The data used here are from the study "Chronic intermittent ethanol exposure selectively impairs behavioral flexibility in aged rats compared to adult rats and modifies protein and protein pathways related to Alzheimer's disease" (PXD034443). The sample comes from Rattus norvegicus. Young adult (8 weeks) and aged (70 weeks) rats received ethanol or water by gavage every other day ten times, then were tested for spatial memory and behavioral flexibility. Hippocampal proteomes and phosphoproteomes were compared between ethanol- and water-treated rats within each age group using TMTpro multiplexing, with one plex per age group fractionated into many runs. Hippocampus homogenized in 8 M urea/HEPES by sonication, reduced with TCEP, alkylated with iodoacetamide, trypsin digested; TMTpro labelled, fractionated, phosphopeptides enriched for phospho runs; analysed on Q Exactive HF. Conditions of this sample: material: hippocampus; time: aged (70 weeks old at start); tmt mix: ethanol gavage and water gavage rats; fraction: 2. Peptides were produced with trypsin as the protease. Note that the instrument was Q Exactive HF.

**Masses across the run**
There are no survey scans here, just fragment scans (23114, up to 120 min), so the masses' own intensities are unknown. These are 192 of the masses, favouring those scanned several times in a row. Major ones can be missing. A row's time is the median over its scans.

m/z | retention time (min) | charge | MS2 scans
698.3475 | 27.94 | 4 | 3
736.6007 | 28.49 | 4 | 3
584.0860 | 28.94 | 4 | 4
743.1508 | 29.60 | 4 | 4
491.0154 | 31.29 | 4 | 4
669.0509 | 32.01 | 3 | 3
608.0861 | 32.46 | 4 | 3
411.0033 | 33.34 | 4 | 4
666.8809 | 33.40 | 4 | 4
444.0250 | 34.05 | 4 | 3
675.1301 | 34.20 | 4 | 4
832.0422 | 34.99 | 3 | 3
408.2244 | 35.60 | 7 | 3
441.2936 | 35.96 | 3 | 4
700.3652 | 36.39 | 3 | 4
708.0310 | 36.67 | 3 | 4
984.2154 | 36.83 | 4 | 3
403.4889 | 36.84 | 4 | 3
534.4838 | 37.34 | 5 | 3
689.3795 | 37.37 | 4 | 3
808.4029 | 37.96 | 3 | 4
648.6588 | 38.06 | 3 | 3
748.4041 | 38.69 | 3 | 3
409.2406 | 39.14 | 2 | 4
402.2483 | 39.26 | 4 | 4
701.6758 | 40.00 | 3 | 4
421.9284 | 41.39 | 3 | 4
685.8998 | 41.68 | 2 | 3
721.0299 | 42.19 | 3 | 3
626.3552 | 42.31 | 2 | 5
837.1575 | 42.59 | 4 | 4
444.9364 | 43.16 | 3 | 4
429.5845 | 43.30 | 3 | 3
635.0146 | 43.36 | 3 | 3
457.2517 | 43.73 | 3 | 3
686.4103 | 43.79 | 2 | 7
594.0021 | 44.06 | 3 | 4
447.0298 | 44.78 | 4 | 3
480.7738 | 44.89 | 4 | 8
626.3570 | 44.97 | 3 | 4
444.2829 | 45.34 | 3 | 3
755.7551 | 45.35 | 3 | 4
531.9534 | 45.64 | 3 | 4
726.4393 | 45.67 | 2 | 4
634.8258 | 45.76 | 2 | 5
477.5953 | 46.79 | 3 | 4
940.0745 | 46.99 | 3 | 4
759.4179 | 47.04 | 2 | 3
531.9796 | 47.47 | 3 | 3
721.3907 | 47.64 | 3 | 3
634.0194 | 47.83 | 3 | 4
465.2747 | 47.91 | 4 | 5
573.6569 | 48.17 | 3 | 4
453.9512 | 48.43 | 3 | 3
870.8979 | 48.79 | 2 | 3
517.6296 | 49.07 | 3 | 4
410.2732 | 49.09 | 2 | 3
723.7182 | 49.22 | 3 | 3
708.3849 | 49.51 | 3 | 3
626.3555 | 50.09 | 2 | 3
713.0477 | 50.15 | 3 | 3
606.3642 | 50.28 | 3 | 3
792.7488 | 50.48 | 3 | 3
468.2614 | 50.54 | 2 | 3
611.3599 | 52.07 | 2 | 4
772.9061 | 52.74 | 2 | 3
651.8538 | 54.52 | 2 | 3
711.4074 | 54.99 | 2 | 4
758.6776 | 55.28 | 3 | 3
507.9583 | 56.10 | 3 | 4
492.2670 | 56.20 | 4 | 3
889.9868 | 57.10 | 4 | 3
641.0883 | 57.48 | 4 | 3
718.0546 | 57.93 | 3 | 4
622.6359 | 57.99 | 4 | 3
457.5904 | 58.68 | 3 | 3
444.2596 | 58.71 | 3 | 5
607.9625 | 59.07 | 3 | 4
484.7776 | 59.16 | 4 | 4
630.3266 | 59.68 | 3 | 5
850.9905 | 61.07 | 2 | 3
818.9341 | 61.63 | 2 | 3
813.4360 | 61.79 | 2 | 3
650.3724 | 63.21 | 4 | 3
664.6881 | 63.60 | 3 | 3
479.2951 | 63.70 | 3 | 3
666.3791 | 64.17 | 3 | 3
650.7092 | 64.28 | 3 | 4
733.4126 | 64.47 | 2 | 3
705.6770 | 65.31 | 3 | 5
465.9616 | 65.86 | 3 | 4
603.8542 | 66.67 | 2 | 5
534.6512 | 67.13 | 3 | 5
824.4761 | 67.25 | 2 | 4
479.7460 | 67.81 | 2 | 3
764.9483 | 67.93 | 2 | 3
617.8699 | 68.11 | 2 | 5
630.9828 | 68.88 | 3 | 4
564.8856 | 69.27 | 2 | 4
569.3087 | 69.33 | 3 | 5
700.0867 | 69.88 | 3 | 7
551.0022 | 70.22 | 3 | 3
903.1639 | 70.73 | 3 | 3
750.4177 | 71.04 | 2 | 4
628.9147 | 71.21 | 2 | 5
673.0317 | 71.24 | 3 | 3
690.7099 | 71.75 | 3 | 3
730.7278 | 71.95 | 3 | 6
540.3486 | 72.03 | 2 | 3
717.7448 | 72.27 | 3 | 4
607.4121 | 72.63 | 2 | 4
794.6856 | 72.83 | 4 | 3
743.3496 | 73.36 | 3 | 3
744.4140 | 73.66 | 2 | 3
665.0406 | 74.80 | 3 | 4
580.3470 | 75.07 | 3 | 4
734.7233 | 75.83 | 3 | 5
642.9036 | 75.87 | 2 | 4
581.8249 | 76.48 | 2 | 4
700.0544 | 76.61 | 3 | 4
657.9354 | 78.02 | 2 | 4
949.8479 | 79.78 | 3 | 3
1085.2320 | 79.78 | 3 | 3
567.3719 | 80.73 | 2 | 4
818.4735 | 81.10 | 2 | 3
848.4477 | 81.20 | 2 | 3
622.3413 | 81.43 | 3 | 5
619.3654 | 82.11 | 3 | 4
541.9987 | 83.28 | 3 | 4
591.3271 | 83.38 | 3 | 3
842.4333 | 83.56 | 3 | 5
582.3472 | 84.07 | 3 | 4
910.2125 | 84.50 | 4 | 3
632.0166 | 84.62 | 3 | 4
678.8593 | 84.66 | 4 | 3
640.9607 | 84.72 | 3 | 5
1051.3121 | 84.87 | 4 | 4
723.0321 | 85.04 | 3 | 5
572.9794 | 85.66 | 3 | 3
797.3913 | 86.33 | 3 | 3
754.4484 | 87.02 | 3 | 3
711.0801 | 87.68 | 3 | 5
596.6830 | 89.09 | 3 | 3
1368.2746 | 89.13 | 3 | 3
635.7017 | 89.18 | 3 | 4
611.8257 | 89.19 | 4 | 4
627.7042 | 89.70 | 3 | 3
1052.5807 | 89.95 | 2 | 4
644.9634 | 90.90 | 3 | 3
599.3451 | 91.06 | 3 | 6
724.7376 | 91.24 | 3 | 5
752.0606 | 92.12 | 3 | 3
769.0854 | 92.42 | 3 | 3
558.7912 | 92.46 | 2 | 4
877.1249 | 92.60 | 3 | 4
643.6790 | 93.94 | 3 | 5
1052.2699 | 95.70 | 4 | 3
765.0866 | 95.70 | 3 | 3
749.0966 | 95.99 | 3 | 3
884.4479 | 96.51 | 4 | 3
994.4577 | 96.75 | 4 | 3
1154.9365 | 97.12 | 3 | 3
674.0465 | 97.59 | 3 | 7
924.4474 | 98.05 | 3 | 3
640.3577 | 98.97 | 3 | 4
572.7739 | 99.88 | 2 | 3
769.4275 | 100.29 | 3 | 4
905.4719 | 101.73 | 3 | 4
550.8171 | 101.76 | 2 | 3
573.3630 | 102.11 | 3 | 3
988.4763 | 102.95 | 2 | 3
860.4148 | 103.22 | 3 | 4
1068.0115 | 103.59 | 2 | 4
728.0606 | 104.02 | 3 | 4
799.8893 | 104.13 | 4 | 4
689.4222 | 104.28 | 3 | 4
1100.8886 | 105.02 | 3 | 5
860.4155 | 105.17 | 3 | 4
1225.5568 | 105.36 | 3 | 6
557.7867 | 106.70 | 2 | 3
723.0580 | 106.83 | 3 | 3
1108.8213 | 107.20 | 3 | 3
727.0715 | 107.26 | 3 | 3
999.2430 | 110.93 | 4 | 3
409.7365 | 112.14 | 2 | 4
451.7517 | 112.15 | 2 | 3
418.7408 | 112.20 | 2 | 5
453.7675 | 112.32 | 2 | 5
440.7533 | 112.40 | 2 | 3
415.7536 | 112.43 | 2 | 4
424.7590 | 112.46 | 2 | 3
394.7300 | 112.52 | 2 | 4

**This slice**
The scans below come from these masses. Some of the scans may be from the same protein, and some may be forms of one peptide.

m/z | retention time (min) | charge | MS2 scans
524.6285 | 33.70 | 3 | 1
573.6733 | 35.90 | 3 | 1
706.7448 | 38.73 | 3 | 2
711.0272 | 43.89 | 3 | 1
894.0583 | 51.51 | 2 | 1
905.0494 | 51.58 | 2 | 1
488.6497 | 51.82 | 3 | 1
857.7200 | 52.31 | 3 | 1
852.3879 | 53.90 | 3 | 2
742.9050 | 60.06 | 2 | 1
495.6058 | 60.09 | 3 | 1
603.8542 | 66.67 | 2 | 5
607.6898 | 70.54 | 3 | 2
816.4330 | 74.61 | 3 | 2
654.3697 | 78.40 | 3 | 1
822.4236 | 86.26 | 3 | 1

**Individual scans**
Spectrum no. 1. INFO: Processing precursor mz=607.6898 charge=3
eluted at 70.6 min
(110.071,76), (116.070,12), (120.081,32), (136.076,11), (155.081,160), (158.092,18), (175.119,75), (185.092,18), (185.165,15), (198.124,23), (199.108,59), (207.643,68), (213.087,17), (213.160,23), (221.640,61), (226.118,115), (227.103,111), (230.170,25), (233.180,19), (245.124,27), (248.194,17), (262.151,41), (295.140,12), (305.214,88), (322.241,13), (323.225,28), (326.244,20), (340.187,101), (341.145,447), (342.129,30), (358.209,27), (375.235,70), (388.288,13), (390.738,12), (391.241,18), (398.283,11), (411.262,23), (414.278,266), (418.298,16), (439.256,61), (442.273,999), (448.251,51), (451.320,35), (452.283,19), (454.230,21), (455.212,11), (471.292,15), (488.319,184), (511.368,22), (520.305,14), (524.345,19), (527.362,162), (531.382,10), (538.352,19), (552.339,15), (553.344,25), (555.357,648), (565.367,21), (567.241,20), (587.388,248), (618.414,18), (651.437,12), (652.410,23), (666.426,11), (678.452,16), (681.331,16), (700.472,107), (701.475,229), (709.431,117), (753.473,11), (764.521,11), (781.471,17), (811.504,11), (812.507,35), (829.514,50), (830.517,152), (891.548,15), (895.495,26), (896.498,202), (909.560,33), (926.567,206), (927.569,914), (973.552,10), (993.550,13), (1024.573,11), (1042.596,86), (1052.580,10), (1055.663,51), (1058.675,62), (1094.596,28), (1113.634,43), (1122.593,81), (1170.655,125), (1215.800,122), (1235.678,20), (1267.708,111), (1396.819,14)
ID: [TMTpro]-HLPGADPELVLLSR (secure)
Protein: Selenoprotein M (Selenom, A0A0G2JZZ4)
Annotation:
175.12  y(1)
262.15  y(2)
375.24  y(3)
488.32  y(4)
587.39  y(5)
700.47  y(6)
829.51  y(7)
926.57  y(8)
442.27  b(1)
221.64  b(1)^2
555.36  b(2)
652.41  b(3)
709.43  b(4)
390.74  b(5)^2
895.50  b(6)
448.25  b(6)^2
158.09  y(1)-17
245.12  y(2)-17
358.21  y(3)-17
471.29  y(4)-17
811.50  y(7)-18
1024.57  y(9)-17
414.28  a(1)
527.36  a(2)
155.08  internal-PG
185.09  internal-DP-28
185.17  internal-LV-28
199.11  internal-PE-28
213.09  internal-DP
213.16  internal-LV
226.12  internal-PGA
227.10  internal-PE
326.24  internal-LVL
340.19  internal-PEL
341.15  internal-PGAD
342.13  internal-DPE
439.26  internal-PELV
455.21  internal-DPEL
552.34  internal-PELVL
567.24  internal-PGADPE
110.07  imm(H)
305.21  intact tag

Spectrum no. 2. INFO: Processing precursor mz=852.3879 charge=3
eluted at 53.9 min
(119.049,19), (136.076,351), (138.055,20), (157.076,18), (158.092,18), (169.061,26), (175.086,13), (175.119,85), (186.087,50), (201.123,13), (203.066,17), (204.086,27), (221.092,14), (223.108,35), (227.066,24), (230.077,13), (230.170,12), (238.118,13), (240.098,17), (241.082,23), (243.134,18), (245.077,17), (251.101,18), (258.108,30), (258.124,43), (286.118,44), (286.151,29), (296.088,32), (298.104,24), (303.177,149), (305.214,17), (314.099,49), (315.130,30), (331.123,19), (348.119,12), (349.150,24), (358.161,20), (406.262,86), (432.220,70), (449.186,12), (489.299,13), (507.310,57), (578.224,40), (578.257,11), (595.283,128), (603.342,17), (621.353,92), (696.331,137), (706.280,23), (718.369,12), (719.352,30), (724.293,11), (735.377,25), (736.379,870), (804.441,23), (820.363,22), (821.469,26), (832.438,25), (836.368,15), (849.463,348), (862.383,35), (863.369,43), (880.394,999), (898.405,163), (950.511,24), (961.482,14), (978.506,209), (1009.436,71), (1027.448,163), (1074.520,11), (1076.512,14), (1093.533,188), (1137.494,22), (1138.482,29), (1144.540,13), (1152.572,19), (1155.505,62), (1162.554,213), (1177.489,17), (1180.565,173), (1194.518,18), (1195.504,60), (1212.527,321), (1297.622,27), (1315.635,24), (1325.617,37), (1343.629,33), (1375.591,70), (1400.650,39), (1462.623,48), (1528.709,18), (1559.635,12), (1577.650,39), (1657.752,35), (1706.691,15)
ID: [TMTpro]-TTNDLEDSYGQEW[Oxidation]TYEQR (probable)
Protein: Sodium/potassium-transporting ATPase subunit alpha-2 (Atp1a2, P06686)
Annotation:
175.12  y(1)
303.18  y(2)
432.22  y(3)
595.28  y(4)
696.33  y(5)
898.41  y(6)
1027.45  y(7)
1155.51  y(8)
578.26  y(8)^2
1212.53  y(9)
1375.59  y(10)
1462.62  y(11)
1577.65  y(12)
1706.69  y(13)
406.26  b(1)
507.31  b(2)
621.35  b(3)
736.38  b(4)
849.46  b(5)
978.51  b(6)
1093.53  b(7)
1180.57  b(8)
1343.63  b(9)
1400.65  b(10)
1528.71  b(11)
1657.75  b(12)
158.09  y(1)-17
286.15  y(2)-17
880.39  y(6)-18
1009.44  y(7)-18
1137.49  y(8)-18
1138.48  y(8)-17
1194.52  y(9)-18
1195.50  y(9)-17
1559.64  y(12)-18
489.30  b(2)-18
603.34  b(3)-18
718.37  b(4)-18
719.35  b(4)-17
832.44  b(5)-17
961.48  b(6)-17
1076.51  b(7)-17
1162.55  b(8)-18
1325.62  b(9)-18
821.47  a(5)
950.51  a(6)
1152.57  a(8)
1315.64  a(9)
186.09  internal-GQ
203.07  internal-DS
221.09  internal-YG
223.11  internal-SY-28
227.07  internal-ED-18
230.08  internal-ND
240.10  internal-QE-18
243.13  internal-LE
245.08  internal-ED
251.10  internal-SY
258.11  internal-QE
315.13  internal-GQE
331.12  internal-TND
349.15  internal-YGQ
358.16  internal-DLE
136.08  imm(Y)
305.21  intact tag

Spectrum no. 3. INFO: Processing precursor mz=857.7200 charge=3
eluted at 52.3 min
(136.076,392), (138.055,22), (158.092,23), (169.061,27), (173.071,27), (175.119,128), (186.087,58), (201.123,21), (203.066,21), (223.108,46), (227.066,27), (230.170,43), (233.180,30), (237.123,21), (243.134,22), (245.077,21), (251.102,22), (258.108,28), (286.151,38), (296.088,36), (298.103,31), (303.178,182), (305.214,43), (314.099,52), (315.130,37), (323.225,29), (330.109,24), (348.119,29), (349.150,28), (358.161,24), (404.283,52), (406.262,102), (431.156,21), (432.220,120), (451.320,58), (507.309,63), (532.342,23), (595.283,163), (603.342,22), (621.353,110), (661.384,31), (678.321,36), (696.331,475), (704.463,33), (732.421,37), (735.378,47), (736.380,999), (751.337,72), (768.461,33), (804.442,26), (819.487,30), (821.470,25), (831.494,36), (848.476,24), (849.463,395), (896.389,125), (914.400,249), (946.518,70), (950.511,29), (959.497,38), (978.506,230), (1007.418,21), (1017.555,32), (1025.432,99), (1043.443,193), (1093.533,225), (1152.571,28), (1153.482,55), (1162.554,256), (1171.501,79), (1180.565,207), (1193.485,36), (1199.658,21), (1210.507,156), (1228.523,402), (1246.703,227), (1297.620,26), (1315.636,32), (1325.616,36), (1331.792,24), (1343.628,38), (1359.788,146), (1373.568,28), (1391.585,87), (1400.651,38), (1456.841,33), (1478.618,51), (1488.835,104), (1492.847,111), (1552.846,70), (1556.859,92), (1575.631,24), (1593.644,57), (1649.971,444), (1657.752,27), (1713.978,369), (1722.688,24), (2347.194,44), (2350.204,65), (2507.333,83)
Relative to scan 2, this peptide measures about 16.00 Da heavier. Shared peaks include that scan's b(9), b(10), b(12), y(1), y(2), y(3), y(4) and y(5). Shifted by that mass: scan 2's y(6) to 914.40, y(7) to 1043.44, y(8) to 1171.50, y(9) to 1228.52, y(10) to 1391.59.
ID: [TMTpro]-TTNDLEDSYGQEW[Dioxidation]TYEQR (probable)
Protein: Sodium/potassium-transporting ATPase subunit alpha-2 (Atp1a2, P06686)
Annotation:
175.12  y(1)
303.18  y(2)
432.22  y(3)
595.28  y(4)
696.33  y(5)
914.40  y(6)
1043.44  y(7)
1171.50  y(8)
1228.52  y(9)
1391.59  y(10)
1478.62  y(11)
1593.64  y(12)
1722.69  y(13)
406.26  b(1)
507.31  b(2)
621.35  b(3)
736.38  b(4)
849.46  b(5)
978.51  b(6)
1093.53  b(7)
1180.57  b(8)
1343.63  b(9)
1400.65  b(10)
1657.75  b(12)
158.09  y(1)-17
286.15  y(2)-17
678.32  y(5)-18
896.39  y(6)-18
1025.43  y(7)-18
1153.48  y(8)-18
1210.51  y(9)-18
1373.57  y(10)-18
1575.63  y(12)-18
603.34  b(3)-18
1162.55  b(8)-18
1325.62  b(9)-18
821.47  a(5)
950.51  a(6)
1152.57  a(8)
1315.64  a(9)
186.09  internal-GQ
203.07  internal-DS
223.11  internal-SY-28
227.07  internal-ED-18
243.13  internal-LE
245.08  internal-ED
251.10  internal-SY
258.11  internal-QE
315.13  internal-GQE
330.11  internal-EW[Dioxidation]-18
348.12  internal-EW[Dioxidation]
349.15  internal-YGQ
358.16  internal-DLE
136.08  imm(Y)
305.21  intact tag

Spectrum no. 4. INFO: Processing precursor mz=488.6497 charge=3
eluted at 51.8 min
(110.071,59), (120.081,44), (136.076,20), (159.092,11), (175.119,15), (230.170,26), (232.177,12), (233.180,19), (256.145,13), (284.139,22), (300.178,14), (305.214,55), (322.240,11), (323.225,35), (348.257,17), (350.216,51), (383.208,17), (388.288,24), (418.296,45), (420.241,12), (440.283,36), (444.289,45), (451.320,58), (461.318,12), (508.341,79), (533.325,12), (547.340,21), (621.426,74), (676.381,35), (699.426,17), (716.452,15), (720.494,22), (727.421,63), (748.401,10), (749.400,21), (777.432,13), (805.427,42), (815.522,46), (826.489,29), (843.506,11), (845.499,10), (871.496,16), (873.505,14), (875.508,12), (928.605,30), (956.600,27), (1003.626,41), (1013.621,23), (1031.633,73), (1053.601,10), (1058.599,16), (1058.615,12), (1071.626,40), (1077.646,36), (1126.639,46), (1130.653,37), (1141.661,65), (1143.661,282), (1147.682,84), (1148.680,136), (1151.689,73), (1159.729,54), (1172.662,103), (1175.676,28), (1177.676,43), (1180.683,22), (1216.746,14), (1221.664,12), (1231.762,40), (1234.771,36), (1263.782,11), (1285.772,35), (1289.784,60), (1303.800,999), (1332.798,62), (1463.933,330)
ID: [TMTpro]-RPWVLGK[TMTpro] (probable)
Protein: RB1-inducible coiled-coil protein 1 (Rb1cc1, D3ZHK4)
Annotation:
451.32  y(1)
508.34  y(2)
621.43  y(3)
720.49  y(4)
1003.63  y(6)
461.32  b(1)
956.60  b(5)
1013.62  b(6)
727.42  b(3)-17
826.49  b(4)-17
716.45  a(3)
928.61  a(5)
1463.93  prec
159.09  imm(W)
305.21  intact tag

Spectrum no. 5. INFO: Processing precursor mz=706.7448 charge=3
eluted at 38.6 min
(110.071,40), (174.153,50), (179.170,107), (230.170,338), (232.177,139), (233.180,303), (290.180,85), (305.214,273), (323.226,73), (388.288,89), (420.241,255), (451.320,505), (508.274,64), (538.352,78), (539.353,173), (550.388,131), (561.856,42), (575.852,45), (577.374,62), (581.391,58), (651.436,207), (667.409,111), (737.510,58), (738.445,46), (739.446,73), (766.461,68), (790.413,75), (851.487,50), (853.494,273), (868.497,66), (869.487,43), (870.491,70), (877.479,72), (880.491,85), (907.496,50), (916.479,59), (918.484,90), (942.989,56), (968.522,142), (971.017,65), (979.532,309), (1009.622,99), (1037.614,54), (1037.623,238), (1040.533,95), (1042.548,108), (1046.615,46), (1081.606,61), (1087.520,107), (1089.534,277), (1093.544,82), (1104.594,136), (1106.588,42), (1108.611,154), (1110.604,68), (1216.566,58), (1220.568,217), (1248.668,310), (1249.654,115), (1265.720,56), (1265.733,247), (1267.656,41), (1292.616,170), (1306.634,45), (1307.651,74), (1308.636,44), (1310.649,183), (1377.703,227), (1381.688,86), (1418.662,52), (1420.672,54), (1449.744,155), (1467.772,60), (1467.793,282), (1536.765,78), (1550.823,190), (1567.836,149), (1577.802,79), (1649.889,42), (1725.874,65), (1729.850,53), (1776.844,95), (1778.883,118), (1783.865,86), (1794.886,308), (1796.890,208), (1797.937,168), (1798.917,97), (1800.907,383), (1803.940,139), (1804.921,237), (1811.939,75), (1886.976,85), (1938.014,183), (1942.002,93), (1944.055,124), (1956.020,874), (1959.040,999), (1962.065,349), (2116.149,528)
ID: [TMTpro]-K[TMTpro]NGEIDSDTVK[TMTpro] (secure)
Protein: ATP-dependent 6-phosphofructokinase, platelet type (Pfkp, P47860)
Annotation:
451.32  y(1)
550.39  y(2)
651.44  y(3)
766.46  y(4)
853.49  y(5)
968.52  y(6)
1081.61  y(7)
737.51  b(1)
1037.62  b(4)
575.85  b(5)^2
1265.73  b(6)
1467.79  b(8)
1249.65  y(9)-18
1550.82  b(9)-18
1649.89  b(10)-18
1009.62  a(4)
305.21  intact tag

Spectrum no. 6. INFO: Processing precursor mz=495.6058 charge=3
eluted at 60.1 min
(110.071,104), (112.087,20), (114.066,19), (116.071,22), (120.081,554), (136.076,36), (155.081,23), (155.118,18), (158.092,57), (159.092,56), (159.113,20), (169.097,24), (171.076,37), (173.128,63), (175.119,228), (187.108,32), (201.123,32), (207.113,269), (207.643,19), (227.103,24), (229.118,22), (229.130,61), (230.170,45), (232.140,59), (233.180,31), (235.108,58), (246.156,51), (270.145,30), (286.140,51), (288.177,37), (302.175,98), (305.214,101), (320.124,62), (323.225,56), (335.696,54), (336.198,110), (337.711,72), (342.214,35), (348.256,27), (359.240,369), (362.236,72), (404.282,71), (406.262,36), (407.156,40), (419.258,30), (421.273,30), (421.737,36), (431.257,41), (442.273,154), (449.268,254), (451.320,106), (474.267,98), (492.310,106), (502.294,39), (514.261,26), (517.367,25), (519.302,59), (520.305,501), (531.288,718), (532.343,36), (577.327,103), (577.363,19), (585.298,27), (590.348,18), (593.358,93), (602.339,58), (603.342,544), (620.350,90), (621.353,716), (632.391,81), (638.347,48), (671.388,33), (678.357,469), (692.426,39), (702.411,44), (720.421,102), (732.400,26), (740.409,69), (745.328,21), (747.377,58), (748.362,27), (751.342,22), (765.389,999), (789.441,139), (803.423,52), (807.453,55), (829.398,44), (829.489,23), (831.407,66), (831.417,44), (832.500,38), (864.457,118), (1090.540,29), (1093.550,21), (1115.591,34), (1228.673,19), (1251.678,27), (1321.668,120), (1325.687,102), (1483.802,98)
ID: [TMTpro]-GSATVSFGDLAR (secure)
Protein: Arginine-hydroxylase NDUFAF5, mitochondrial (Ndufaf5, B2GV71)
Annotation:
175.12  y(1)
246.16  y(2)
359.24  y(3)
474.27  y(4)
531.29  y(5)
678.36  y(6)
765.39  y(7)
864.46  y(8)
362.24  b(1)
449.27  b(2)
520.31  b(3)
621.35  b(4)
720.42  b(5)
807.45  b(6)
158.09  y(1)-17
229.13  y(2)-17
342.21  y(3)-17
514.26  y(5)-17
747.38  y(7)-18
748.36  y(7)-17
431.26  b(2)-18
502.29  b(3)-18
603.34  b(4)-18
702.41  b(5)-18
789.44  b(6)-18
421.27  a(2)
492.31  a(3)
593.36  a(4)
692.43  a(5)
159.11  internal-VS-28
169.10  internal-VS-18
173.13  internal-TV-28
187.11  internal-VS
201.12  internal-TV
207.11  internal-SF-28
229.12  internal-DL
235.11  internal-SF
286.14  internal-GDL
320.12  internal-FGD
407.16  internal-SFGD
112.09  imm(R-17)
120.08  imm(F)
305.21  intact tag

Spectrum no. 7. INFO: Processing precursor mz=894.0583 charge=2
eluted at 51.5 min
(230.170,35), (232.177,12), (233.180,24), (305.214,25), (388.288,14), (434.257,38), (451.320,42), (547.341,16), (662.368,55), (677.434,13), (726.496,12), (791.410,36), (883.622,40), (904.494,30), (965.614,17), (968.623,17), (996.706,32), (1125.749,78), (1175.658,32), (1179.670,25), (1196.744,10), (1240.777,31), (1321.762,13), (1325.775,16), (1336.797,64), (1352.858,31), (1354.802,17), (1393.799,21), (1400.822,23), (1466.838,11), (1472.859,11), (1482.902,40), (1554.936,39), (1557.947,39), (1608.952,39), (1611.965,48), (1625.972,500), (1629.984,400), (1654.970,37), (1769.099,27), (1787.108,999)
ID: [TMTpro]-ELDELK[TMTpro]K[TMTpro] (probable); [TMTpro]-EIDELK[TMTpro]K[TMTpro] (outside chance)
Leucine and isoleucine cannot be told apart here.
Protein: Sodium/potassium-transporting ATPase subunit alpha-2 (Atp1a2, P06686)
Annotation for the leading candidate:
451.32  y(1)
883.62  y(2)
996.71  y(3)
1125.75  y(4)
1240.78  y(5)
677.43  y(6)^2
434.26  b(1)
547.34  b(2)
662.37  b(3)
791.41  b(4)
904.49  b(5)
1336.80  b(6)
1787.11  prec
305.21  intact tag

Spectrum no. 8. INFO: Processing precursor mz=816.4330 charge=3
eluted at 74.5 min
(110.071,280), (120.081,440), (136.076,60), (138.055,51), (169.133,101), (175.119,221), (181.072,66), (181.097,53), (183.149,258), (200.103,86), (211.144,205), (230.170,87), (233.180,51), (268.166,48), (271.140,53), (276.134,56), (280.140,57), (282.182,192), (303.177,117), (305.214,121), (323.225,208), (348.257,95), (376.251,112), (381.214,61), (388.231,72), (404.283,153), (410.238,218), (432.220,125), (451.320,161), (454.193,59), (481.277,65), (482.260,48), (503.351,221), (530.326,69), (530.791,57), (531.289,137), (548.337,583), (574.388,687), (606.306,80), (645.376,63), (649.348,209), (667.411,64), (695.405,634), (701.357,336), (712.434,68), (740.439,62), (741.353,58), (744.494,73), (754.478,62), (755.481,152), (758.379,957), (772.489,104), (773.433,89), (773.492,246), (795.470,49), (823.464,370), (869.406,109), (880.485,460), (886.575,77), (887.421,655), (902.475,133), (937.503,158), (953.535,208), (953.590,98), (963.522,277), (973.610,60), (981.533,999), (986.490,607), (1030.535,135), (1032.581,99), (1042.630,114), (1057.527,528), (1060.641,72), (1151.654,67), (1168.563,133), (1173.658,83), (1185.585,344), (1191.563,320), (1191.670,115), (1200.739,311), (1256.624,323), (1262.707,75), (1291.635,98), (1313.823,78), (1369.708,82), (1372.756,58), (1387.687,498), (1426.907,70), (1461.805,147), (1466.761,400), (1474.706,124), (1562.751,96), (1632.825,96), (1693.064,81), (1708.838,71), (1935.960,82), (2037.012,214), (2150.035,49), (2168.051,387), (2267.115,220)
ID: [TMTpro]-ATAFQGTPLAQAVEGPSENVR (secure)
Protein: Cytochrome b-c1 complex subunit 1, mitochondrial (Uqcrc1, Q68FY0)
Annotation:
175.12  y(1)
388.23  y(3)
701.36  y(6)
758.38  y(7)
887.42  y(8)
986.49  y(9)
1057.53  y(10)
1185.59  y(11)
1256.62  y(12)
1369.71  y(13)
1466.76  y(14)
376.25  b(1)
548.34  b(3)
695.41  b(4)
823.46  b(5)
880.49  b(6)
981.53  b(7)
1191.67  b(9)
1262.71  b(10)
1461.81  b(12)
741.35  y(7)-17
869.41  y(8)-18
1168.56  y(11)-17
530.33  b(3)-18
963.52  b(7)-18
1173.66  b(9)-18
1372.76  b(11)-18
348.26  a(1)
667.41  a(4)
795.47  a(5)
953.54  a(7)
183.15  internal-PL-28
200.10  internal-AQ
211.14  internal-PL
271.14  internal-AQA
276.13  internal-FQ
282.18  internal-PLA
410.24  internal-PLAQ
481.28  internal-PLAQA
120.08  imm(F)
305.21  intact tag

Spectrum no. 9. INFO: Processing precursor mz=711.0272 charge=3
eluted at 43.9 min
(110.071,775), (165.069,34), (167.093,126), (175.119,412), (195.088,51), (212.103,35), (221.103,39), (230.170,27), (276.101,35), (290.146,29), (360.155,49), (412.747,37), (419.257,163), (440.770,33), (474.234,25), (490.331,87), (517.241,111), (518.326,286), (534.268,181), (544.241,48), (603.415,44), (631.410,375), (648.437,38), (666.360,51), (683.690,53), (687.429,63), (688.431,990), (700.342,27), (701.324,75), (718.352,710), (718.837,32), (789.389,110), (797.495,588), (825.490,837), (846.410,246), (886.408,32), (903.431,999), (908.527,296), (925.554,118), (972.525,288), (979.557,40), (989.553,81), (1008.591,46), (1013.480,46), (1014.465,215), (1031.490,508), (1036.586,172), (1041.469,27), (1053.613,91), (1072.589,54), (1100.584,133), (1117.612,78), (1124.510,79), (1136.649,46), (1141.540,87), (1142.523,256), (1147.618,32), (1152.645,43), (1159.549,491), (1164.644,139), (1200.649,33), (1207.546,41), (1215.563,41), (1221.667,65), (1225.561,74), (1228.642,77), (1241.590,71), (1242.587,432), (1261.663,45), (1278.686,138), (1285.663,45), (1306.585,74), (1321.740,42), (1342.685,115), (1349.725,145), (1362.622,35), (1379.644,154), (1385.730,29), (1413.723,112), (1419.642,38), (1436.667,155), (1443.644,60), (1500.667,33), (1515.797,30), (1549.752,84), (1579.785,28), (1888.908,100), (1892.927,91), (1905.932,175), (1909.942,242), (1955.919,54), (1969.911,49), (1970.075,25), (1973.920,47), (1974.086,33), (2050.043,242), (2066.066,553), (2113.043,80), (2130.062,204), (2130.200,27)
ID: [TMTpro]-NVLGHM[Oxidation]QQGGAPSPFDR (secure)
Protein: ATP-dependent 6-phosphofructokinase, platelet type (Pfkp, P47860)
Annotation:
175.12  y(1)
290.15  y(2)
534.27  y(4)
718.35  y(6)
789.39  y(7)
846.41  y(8)
903.43  y(9)
1031.49  y(10)
1159.55  y(11)
1306.59  y(12)
1443.64  y(13)
1500.67  y(14)
419.26  b(1)
518.33  b(2)
631.41  b(3)
688.43  b(4)
825.49  b(5)
972.53  b(6)
1100.58  b(7)
1228.64  b(8)
1285.66  b(9)
1342.69  b(10)
1413.72  b(11)
517.24  y(4)-17
700.34  y(6)-18
701.32  y(6)-17
886.41  y(9)-17
1013.48  y(10)-18
1014.47  y(10)-17
1141.54  y(11)-18
1142.52  y(11)-17
1242.59  y(12)-64
1379.64  y(13)-64
1436.67  y(14)-64
1549.75  y(15)-64
908.53  b(6)-64
1036.59  b(7)-64
1164.64  b(8)-64
1221.67  b(9)-64
1278.69  b(10)-64
1349.73  b(11)-64
1579.79  b(13)-18
490.33  a(2)
603.42  a(3)
797.50  a(5)
1072.59  a(7)
1200.65  a(8)
1385.73  a(11)
167.09  internal-GH-28
195.09  internal-GH
276.10  internal-M[Oxidation]Q
360.16  internal-PFD
544.24  internal-PSPFD
110.07  imm(H)

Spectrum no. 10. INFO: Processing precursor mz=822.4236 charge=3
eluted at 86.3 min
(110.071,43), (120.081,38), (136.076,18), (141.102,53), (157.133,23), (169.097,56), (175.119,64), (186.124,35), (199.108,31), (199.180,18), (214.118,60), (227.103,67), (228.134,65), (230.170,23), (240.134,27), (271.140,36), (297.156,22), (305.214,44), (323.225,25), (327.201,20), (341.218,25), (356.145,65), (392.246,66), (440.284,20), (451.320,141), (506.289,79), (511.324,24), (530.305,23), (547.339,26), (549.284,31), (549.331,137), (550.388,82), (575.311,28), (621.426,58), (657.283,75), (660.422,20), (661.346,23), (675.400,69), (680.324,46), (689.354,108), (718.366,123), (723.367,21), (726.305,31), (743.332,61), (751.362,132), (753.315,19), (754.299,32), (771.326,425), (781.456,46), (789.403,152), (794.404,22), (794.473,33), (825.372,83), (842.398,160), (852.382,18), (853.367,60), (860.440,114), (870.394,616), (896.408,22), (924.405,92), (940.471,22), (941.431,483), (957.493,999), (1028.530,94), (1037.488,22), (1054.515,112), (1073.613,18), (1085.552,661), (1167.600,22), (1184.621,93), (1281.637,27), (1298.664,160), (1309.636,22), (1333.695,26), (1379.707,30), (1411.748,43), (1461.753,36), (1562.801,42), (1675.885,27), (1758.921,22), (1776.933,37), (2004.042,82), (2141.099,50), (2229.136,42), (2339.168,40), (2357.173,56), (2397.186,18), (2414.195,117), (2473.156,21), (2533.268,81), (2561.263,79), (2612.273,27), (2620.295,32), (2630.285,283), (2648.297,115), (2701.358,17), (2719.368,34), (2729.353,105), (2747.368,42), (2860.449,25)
ID: [TMTpro]-SNC[Trioxidation]NVAIINVGAPAAGMNAAVR (probable)
Protein: ATP-dependent 6-phosphofructokinase, platelet type (Pfkp, P47860)
Annotation:
175.12  y(1)
530.31  y(5)
661.35  y(6)
718.37  y(7)
789.40  y(8)
860.44  y(9)
957.49  y(10)
1028.53  y(11)
1085.55  y(12)
1184.62  y(13)
1298.66  y(14)
1411.75  y(15)
392.25  b(1)
506.29  b(2)
657.28  b(3)
771.33  b(4)
870.39  b(5)
941.43  b(6)
1054.52  b(7)
1167.60  b(8)
1281.64  b(9)
940.47  y(10)-17
753.32  b(4)-18
754.30  b(4)-17
852.38  b(5)-18
853.37  b(5)-17
924.41  b(6)-17
1037.49  b(7)-17
743.33  a(4)
842.40  a(5)
141.10  internal-AP-28
169.10  internal-AP
186.12  internal-NV-28
214.12  internal-NV
228.13  internal-IN
240.13  internal-APA
271.14  internal-NVG
297.16  internal-GAPA
327.20  internal-INV
341.22  internal-IIN
440.28  internal-IINV
305.21  intact tag

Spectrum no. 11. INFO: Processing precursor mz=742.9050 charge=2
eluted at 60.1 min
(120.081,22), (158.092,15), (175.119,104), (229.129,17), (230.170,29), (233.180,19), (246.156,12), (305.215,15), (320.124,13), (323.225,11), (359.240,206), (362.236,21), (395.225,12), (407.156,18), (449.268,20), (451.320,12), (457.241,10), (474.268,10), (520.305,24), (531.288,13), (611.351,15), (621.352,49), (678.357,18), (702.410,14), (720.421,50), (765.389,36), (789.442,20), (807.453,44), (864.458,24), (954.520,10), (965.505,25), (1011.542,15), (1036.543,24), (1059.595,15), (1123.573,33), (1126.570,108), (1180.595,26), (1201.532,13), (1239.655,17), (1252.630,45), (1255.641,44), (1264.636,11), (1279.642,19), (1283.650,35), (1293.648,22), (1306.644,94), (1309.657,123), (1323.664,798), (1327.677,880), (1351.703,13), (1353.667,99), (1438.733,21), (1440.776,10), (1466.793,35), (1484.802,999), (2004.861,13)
The same neutral mass as scan 6, in a different charge state and at about the same time. Shared peaks include that scan's y(1), y(2), y(3), y(4), y(5), y(6), y(7) and y(8).
ID: [TMTpro]-GSATVSFGDLAR (secure)
Protein: Arginine-hydroxylase NDUFAF5, mitochondrial (Ndufaf5, B2GV71)
Annotation:
175.12  y(1)
246.16  y(2)
359.24  y(3)
474.27  y(4)
531.29  y(5)
678.36  y(6)
765.39  y(7)
864.46  y(8)
965.51  y(9)
1036.54  y(10)
1123.57  y(11)
362.24  b(1)
449.27  b(2)
520.31  b(3)
621.35  b(4)
720.42  b(5)
807.45  b(6)
954.52  b(7)
1011.54  b(8)
1126.57  b(9)
1239.66  b(10)
158.09  y(1)-17
229.13  y(2)-17
457.24  y(4)-17
702.41  b(5)-18
789.44  b(6)-18
1484.80  prec
320.12  internal-FGD
407.16  internal-SFGD
120.08  imm(F)
305.22  intact tag

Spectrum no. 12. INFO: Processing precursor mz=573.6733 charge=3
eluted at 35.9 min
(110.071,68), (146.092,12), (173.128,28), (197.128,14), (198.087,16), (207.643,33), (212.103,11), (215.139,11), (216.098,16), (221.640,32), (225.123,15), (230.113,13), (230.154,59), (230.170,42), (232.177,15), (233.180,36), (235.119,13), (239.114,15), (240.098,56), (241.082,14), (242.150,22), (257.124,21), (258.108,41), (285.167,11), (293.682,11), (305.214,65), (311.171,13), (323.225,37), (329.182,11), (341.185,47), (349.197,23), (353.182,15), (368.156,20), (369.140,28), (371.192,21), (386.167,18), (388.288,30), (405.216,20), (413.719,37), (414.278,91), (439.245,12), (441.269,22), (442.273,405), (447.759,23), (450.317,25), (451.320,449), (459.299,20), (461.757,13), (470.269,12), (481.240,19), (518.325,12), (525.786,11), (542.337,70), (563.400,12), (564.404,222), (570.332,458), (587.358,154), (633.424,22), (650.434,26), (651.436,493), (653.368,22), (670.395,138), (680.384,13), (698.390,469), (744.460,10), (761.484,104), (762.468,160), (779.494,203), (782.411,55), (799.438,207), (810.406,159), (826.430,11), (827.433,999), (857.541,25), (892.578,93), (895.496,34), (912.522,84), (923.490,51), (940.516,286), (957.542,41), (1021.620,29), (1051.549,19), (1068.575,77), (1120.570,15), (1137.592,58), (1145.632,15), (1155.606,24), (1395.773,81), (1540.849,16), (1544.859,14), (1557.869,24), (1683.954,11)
ID: [TMTpro]-HQQELQSLK[TMTpro] (secure)
Protein: RB1-inducible coiled-coil protein 1 (Rb1cc1, D3ZHK4)
Annotation:
451.32  y(1)
564.40  y(2)
651.44  y(3)
779.49  y(4)
892.58  y(5)
1021.62  y(6)
442.27  b(1)
221.64  b(1)^2
570.33  b(2)
698.39  b(3)
827.43  b(4)
940.52  b(5)
1068.58  b(6)
1155.61  b(7)
633.42  y(3)-18
761.48  y(4)-18
762.47  y(4)-17
680.38  b(3)-18
341.19  b(3)-17^2
810.41  b(4)-17
405.22  b(4)-18^2
923.49  b(5)-17
461.76  b(5)-18^2
1051.55  b(6)-17
525.79  b(6)-18^2
1137.59  b(7)-18
414.28  a(1)
542.34  a(2)
670.40  a(3)
799.44  a(4)
912.52  a(5)
198.09  internal-QS-18
216.10  internal-QS
230.11  internal-QE-28
240.10  internal-QE-18
242.15  internal-LQ
257.12  internal-QQ
258.11  internal-QE
311.17  internal-LQS-18
329.18  internal-LQS
353.18  internal-QEL-18
368.16  internal-QQE-18
371.19  internal-QEL
386.17  internal-QQE
110.07  imm(H)
305.21  intact tag

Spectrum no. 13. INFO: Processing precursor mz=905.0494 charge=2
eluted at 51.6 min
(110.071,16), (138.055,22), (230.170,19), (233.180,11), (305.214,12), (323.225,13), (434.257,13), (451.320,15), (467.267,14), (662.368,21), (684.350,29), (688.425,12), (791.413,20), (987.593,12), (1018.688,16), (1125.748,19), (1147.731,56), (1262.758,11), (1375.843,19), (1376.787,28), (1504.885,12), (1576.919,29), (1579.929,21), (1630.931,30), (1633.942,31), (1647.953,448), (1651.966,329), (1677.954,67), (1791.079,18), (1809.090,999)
ID: no confident match

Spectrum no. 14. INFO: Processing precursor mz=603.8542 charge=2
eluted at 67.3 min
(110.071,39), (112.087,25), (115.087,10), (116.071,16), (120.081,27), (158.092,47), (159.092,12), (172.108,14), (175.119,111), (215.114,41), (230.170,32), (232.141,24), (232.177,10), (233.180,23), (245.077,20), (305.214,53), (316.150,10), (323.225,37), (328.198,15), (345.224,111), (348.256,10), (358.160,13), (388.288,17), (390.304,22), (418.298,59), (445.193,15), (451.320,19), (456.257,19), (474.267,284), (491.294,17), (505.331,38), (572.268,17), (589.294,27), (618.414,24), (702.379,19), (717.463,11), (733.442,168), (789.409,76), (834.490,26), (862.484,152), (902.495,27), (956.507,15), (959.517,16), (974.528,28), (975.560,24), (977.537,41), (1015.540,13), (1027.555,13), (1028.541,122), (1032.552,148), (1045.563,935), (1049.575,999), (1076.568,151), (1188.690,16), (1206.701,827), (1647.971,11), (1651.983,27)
ID: [TMTpro]-LSLDELGR (secure)
Protein: Sodium/potassium-transporting ATPase subunit alpha-2 (Atp1a2, P06686)
Annotation:
175.12  y(1)
232.14  y(2)
345.22  y(3)
474.27  y(4)
589.29  y(5)
702.38  y(6)
789.41  y(7)
418.30  b(1)
505.33  b(2)
618.41  b(3)
733.44  b(4)
862.48  b(5)
975.56  b(6)
158.09  y(1)-17
215.11  y(2)-17
328.20  y(3)-17
456.26  y(4)-18
572.27  y(5)-17
390.30  a(1)
834.49  a(5)
1206.70  prec
316.15  internal-SLD
358.16  internal-LDE
445.19  internal-SLDE
112.09  imm(R-17)
305.21  intact tag

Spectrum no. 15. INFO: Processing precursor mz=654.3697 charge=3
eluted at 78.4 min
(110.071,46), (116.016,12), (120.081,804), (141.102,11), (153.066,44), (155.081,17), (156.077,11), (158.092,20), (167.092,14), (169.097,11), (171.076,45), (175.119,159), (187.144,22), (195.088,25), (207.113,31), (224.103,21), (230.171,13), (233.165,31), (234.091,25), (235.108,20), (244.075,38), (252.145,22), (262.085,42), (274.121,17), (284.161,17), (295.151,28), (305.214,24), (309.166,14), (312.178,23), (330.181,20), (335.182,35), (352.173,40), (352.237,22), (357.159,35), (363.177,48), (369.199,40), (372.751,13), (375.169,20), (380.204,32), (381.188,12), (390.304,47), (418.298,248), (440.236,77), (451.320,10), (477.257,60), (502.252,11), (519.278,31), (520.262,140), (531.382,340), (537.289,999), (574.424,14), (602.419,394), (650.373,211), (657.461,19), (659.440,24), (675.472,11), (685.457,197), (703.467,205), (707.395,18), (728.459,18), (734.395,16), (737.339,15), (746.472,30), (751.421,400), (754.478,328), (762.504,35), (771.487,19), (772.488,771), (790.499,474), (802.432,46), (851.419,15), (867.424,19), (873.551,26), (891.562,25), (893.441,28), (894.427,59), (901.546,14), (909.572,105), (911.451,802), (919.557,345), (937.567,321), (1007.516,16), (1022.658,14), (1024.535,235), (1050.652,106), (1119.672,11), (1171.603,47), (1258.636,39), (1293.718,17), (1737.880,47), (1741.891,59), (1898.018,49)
ID: [TMTpro]-ILATSFIC[Carbamidomethyl]TLPAGHR (secure)
Protein: Methionine--tRNA ligase, cytoplasmic (Mars1, D3Z941)
Annotation:
175.12  y(1)
312.18  y(2)
369.20  y(3)
440.24  y(4)
537.29  y(5)
650.37  y(6)
751.42  y(7)
911.45  y(8)
1024.54  y(9)
1171.60  y(10)
1258.64  y(11)
418.30  b(1)
531.38  b(2)
602.42  b(3)
703.47  b(4)
790.50  b(5)
937.57  b(6)
1050.65  b(7)
158.09  y(1)-17
295.15  y(2)-17
352.17  y(3)-17
520.26  y(5)-17
734.40  y(7)-17
893.44  y(8)-18
894.43  y(8)-17
1007.52  y(9)-17
685.46  b(4)-18
772.49  b(5)-18
919.56  b(6)-18
1293.72  b(9)-18
390.30  a(1)
574.42  a(3)
675.47  a(4)
762.50  a(5)
909.57  a(6)
1022.66  a(7)
141.10  internal-PA-28
167.09  internal-GH-28
169.10  internal-PA
195.09  internal-GH
207.11  internal-SF-28
234.09  internal-C[Carbamidomethyl]T-28
235.11  internal-SF
244.08  internal-C[Carbamidomethyl]T-18
262.09  internal-C[Carbamidomethyl]T
274.12  internal-IC[Carbamidomethyl]
357.16  internal-IC[Carbamidomethyl]T-18
363.18  internal-PAGH
375.17  internal-IC[Carbamidomethyl]T
110.07  imm(H)
120.08  imm(F)
305.21  intact tag

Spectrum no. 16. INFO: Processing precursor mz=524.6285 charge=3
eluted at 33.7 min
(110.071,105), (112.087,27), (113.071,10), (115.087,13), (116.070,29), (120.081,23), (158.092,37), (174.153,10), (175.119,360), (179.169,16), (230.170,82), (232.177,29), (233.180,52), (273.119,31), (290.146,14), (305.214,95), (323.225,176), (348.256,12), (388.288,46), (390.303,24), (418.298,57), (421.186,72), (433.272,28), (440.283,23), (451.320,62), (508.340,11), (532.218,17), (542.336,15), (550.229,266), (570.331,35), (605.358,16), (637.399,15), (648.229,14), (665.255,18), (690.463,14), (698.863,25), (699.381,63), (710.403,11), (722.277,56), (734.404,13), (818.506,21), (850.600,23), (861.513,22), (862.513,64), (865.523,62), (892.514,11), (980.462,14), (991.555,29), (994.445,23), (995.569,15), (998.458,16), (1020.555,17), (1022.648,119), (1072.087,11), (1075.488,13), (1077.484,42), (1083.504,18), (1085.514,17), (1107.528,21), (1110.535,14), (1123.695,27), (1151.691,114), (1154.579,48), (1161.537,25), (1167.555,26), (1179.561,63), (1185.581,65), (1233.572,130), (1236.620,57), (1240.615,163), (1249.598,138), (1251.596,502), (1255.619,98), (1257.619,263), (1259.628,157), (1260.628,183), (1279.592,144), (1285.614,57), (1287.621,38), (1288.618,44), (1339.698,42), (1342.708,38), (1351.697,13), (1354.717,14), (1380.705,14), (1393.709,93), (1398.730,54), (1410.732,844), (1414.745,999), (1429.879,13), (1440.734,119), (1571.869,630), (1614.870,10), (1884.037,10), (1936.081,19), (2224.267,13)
ID: [TMTpro]-IK[TMTpro]GDEMDR (secure)
Protein: Methionine--tRNA ligase, cytoplasmic (Mars1, D3Z941)
Annotation:
175.12  y(1)
290.15  y(2)
421.19  y(3)
550.23  y(4)
665.26  y(5)
722.28  y(6)
1154.58  y(7)
418.30  b(1)
850.60  b(2)
1022.65  b(4)
1151.69  b(5)
699.38  b(7)^2
158.09  y(1)-17
273.12  y(2)-17
532.22  y(4)-18
648.23  y(5)-17
390.30  a(1)
1123.70  a(5)
1571.87  prec
112.09  imm(R-17)
305.21  intact tag

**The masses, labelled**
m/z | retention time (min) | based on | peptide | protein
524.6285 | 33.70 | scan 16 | [TMTpro]-IK[TMTpro]GDEMDR | Mars1
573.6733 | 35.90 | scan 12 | [TMTpro]-HQQELQSLK[TMTpro] | Rb1cc1
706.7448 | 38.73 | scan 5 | [TMTpro]-K[TMTpro]NGEIDSDTVK[TMTpro] | Pfkp
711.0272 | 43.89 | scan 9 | [TMTpro]-NVLGHM[Oxidation]QQGGAPSPFDR | Pfkp
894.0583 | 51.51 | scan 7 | [TMTpro]-ELDELK[TMTpro]K[TMTpro] | Atp1a2
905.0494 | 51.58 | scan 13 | unassigned | -
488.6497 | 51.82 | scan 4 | [TMTpro]-RPWVLGK[TMTpro] | Rb1cc1
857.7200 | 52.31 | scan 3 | [TMTpro]-TTNDLEDSYGQEW[Dioxidation]TYEQR | Atp1a2
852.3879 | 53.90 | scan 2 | [TMTpro]-TTNDLEDSYGQEW[Oxidation]TYEQR | Atp1a2
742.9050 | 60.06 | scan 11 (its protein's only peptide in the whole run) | [TMTpro]-GSATVSFGDLAR | Ndufaf5 (rests on one peptide)
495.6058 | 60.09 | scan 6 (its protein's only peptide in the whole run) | [TMTpro]-GSATVSFGDLAR | Ndufaf5 (rests on one peptide)
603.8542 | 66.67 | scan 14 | [TMTpro]-LSLDELGR | Atp1a2
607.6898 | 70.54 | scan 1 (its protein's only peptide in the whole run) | [TMTpro]-HLPGADPELVLLSR | Selenom (rests on one peptide)
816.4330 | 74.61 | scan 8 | [TMTpro]-ATAFQGTPLAQAVEGPSENVR | Uqcrc1
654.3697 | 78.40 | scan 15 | [TMTpro]-ILATSFIC[Carbamidomethyl]TLPAGHR | Mars1
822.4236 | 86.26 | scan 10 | [TMTpro]-SNC[Trioxidation]NVAIINVGAPAAGMNAAVR | Pfkp

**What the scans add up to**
- Scans 2, 3, 7 and 14: 3 peptides of Sodium/potassium-transporting ATPase subunit alpha-2 (Atp1a2, P06686). These scans cover residues 29-35, 44-51 and 891-908 of its 1020 residues.
- Scans 4 and 12: 2 peptides of RB1-inducible coiled-coil protein 1 (Rb1cc1, D3ZHK4). These scans cover residues 862-870 and 1546-1552 of its 1588 residues.
- Scans 5, 9 and 10: 3 peptides of ATP-dependent 6-phosphofructokinase, platelet type (Pfkp, P47860). These scans cover residues 150-160, 409-430 and 667-683 of its 788 residues.
- Scans 15 and 16: 2 peptides of Methionine--tRNA ligase, cytoplasmic (Mars1, D3Z941). These scans cover residues 730-737 and 782-796 of its 979 residues.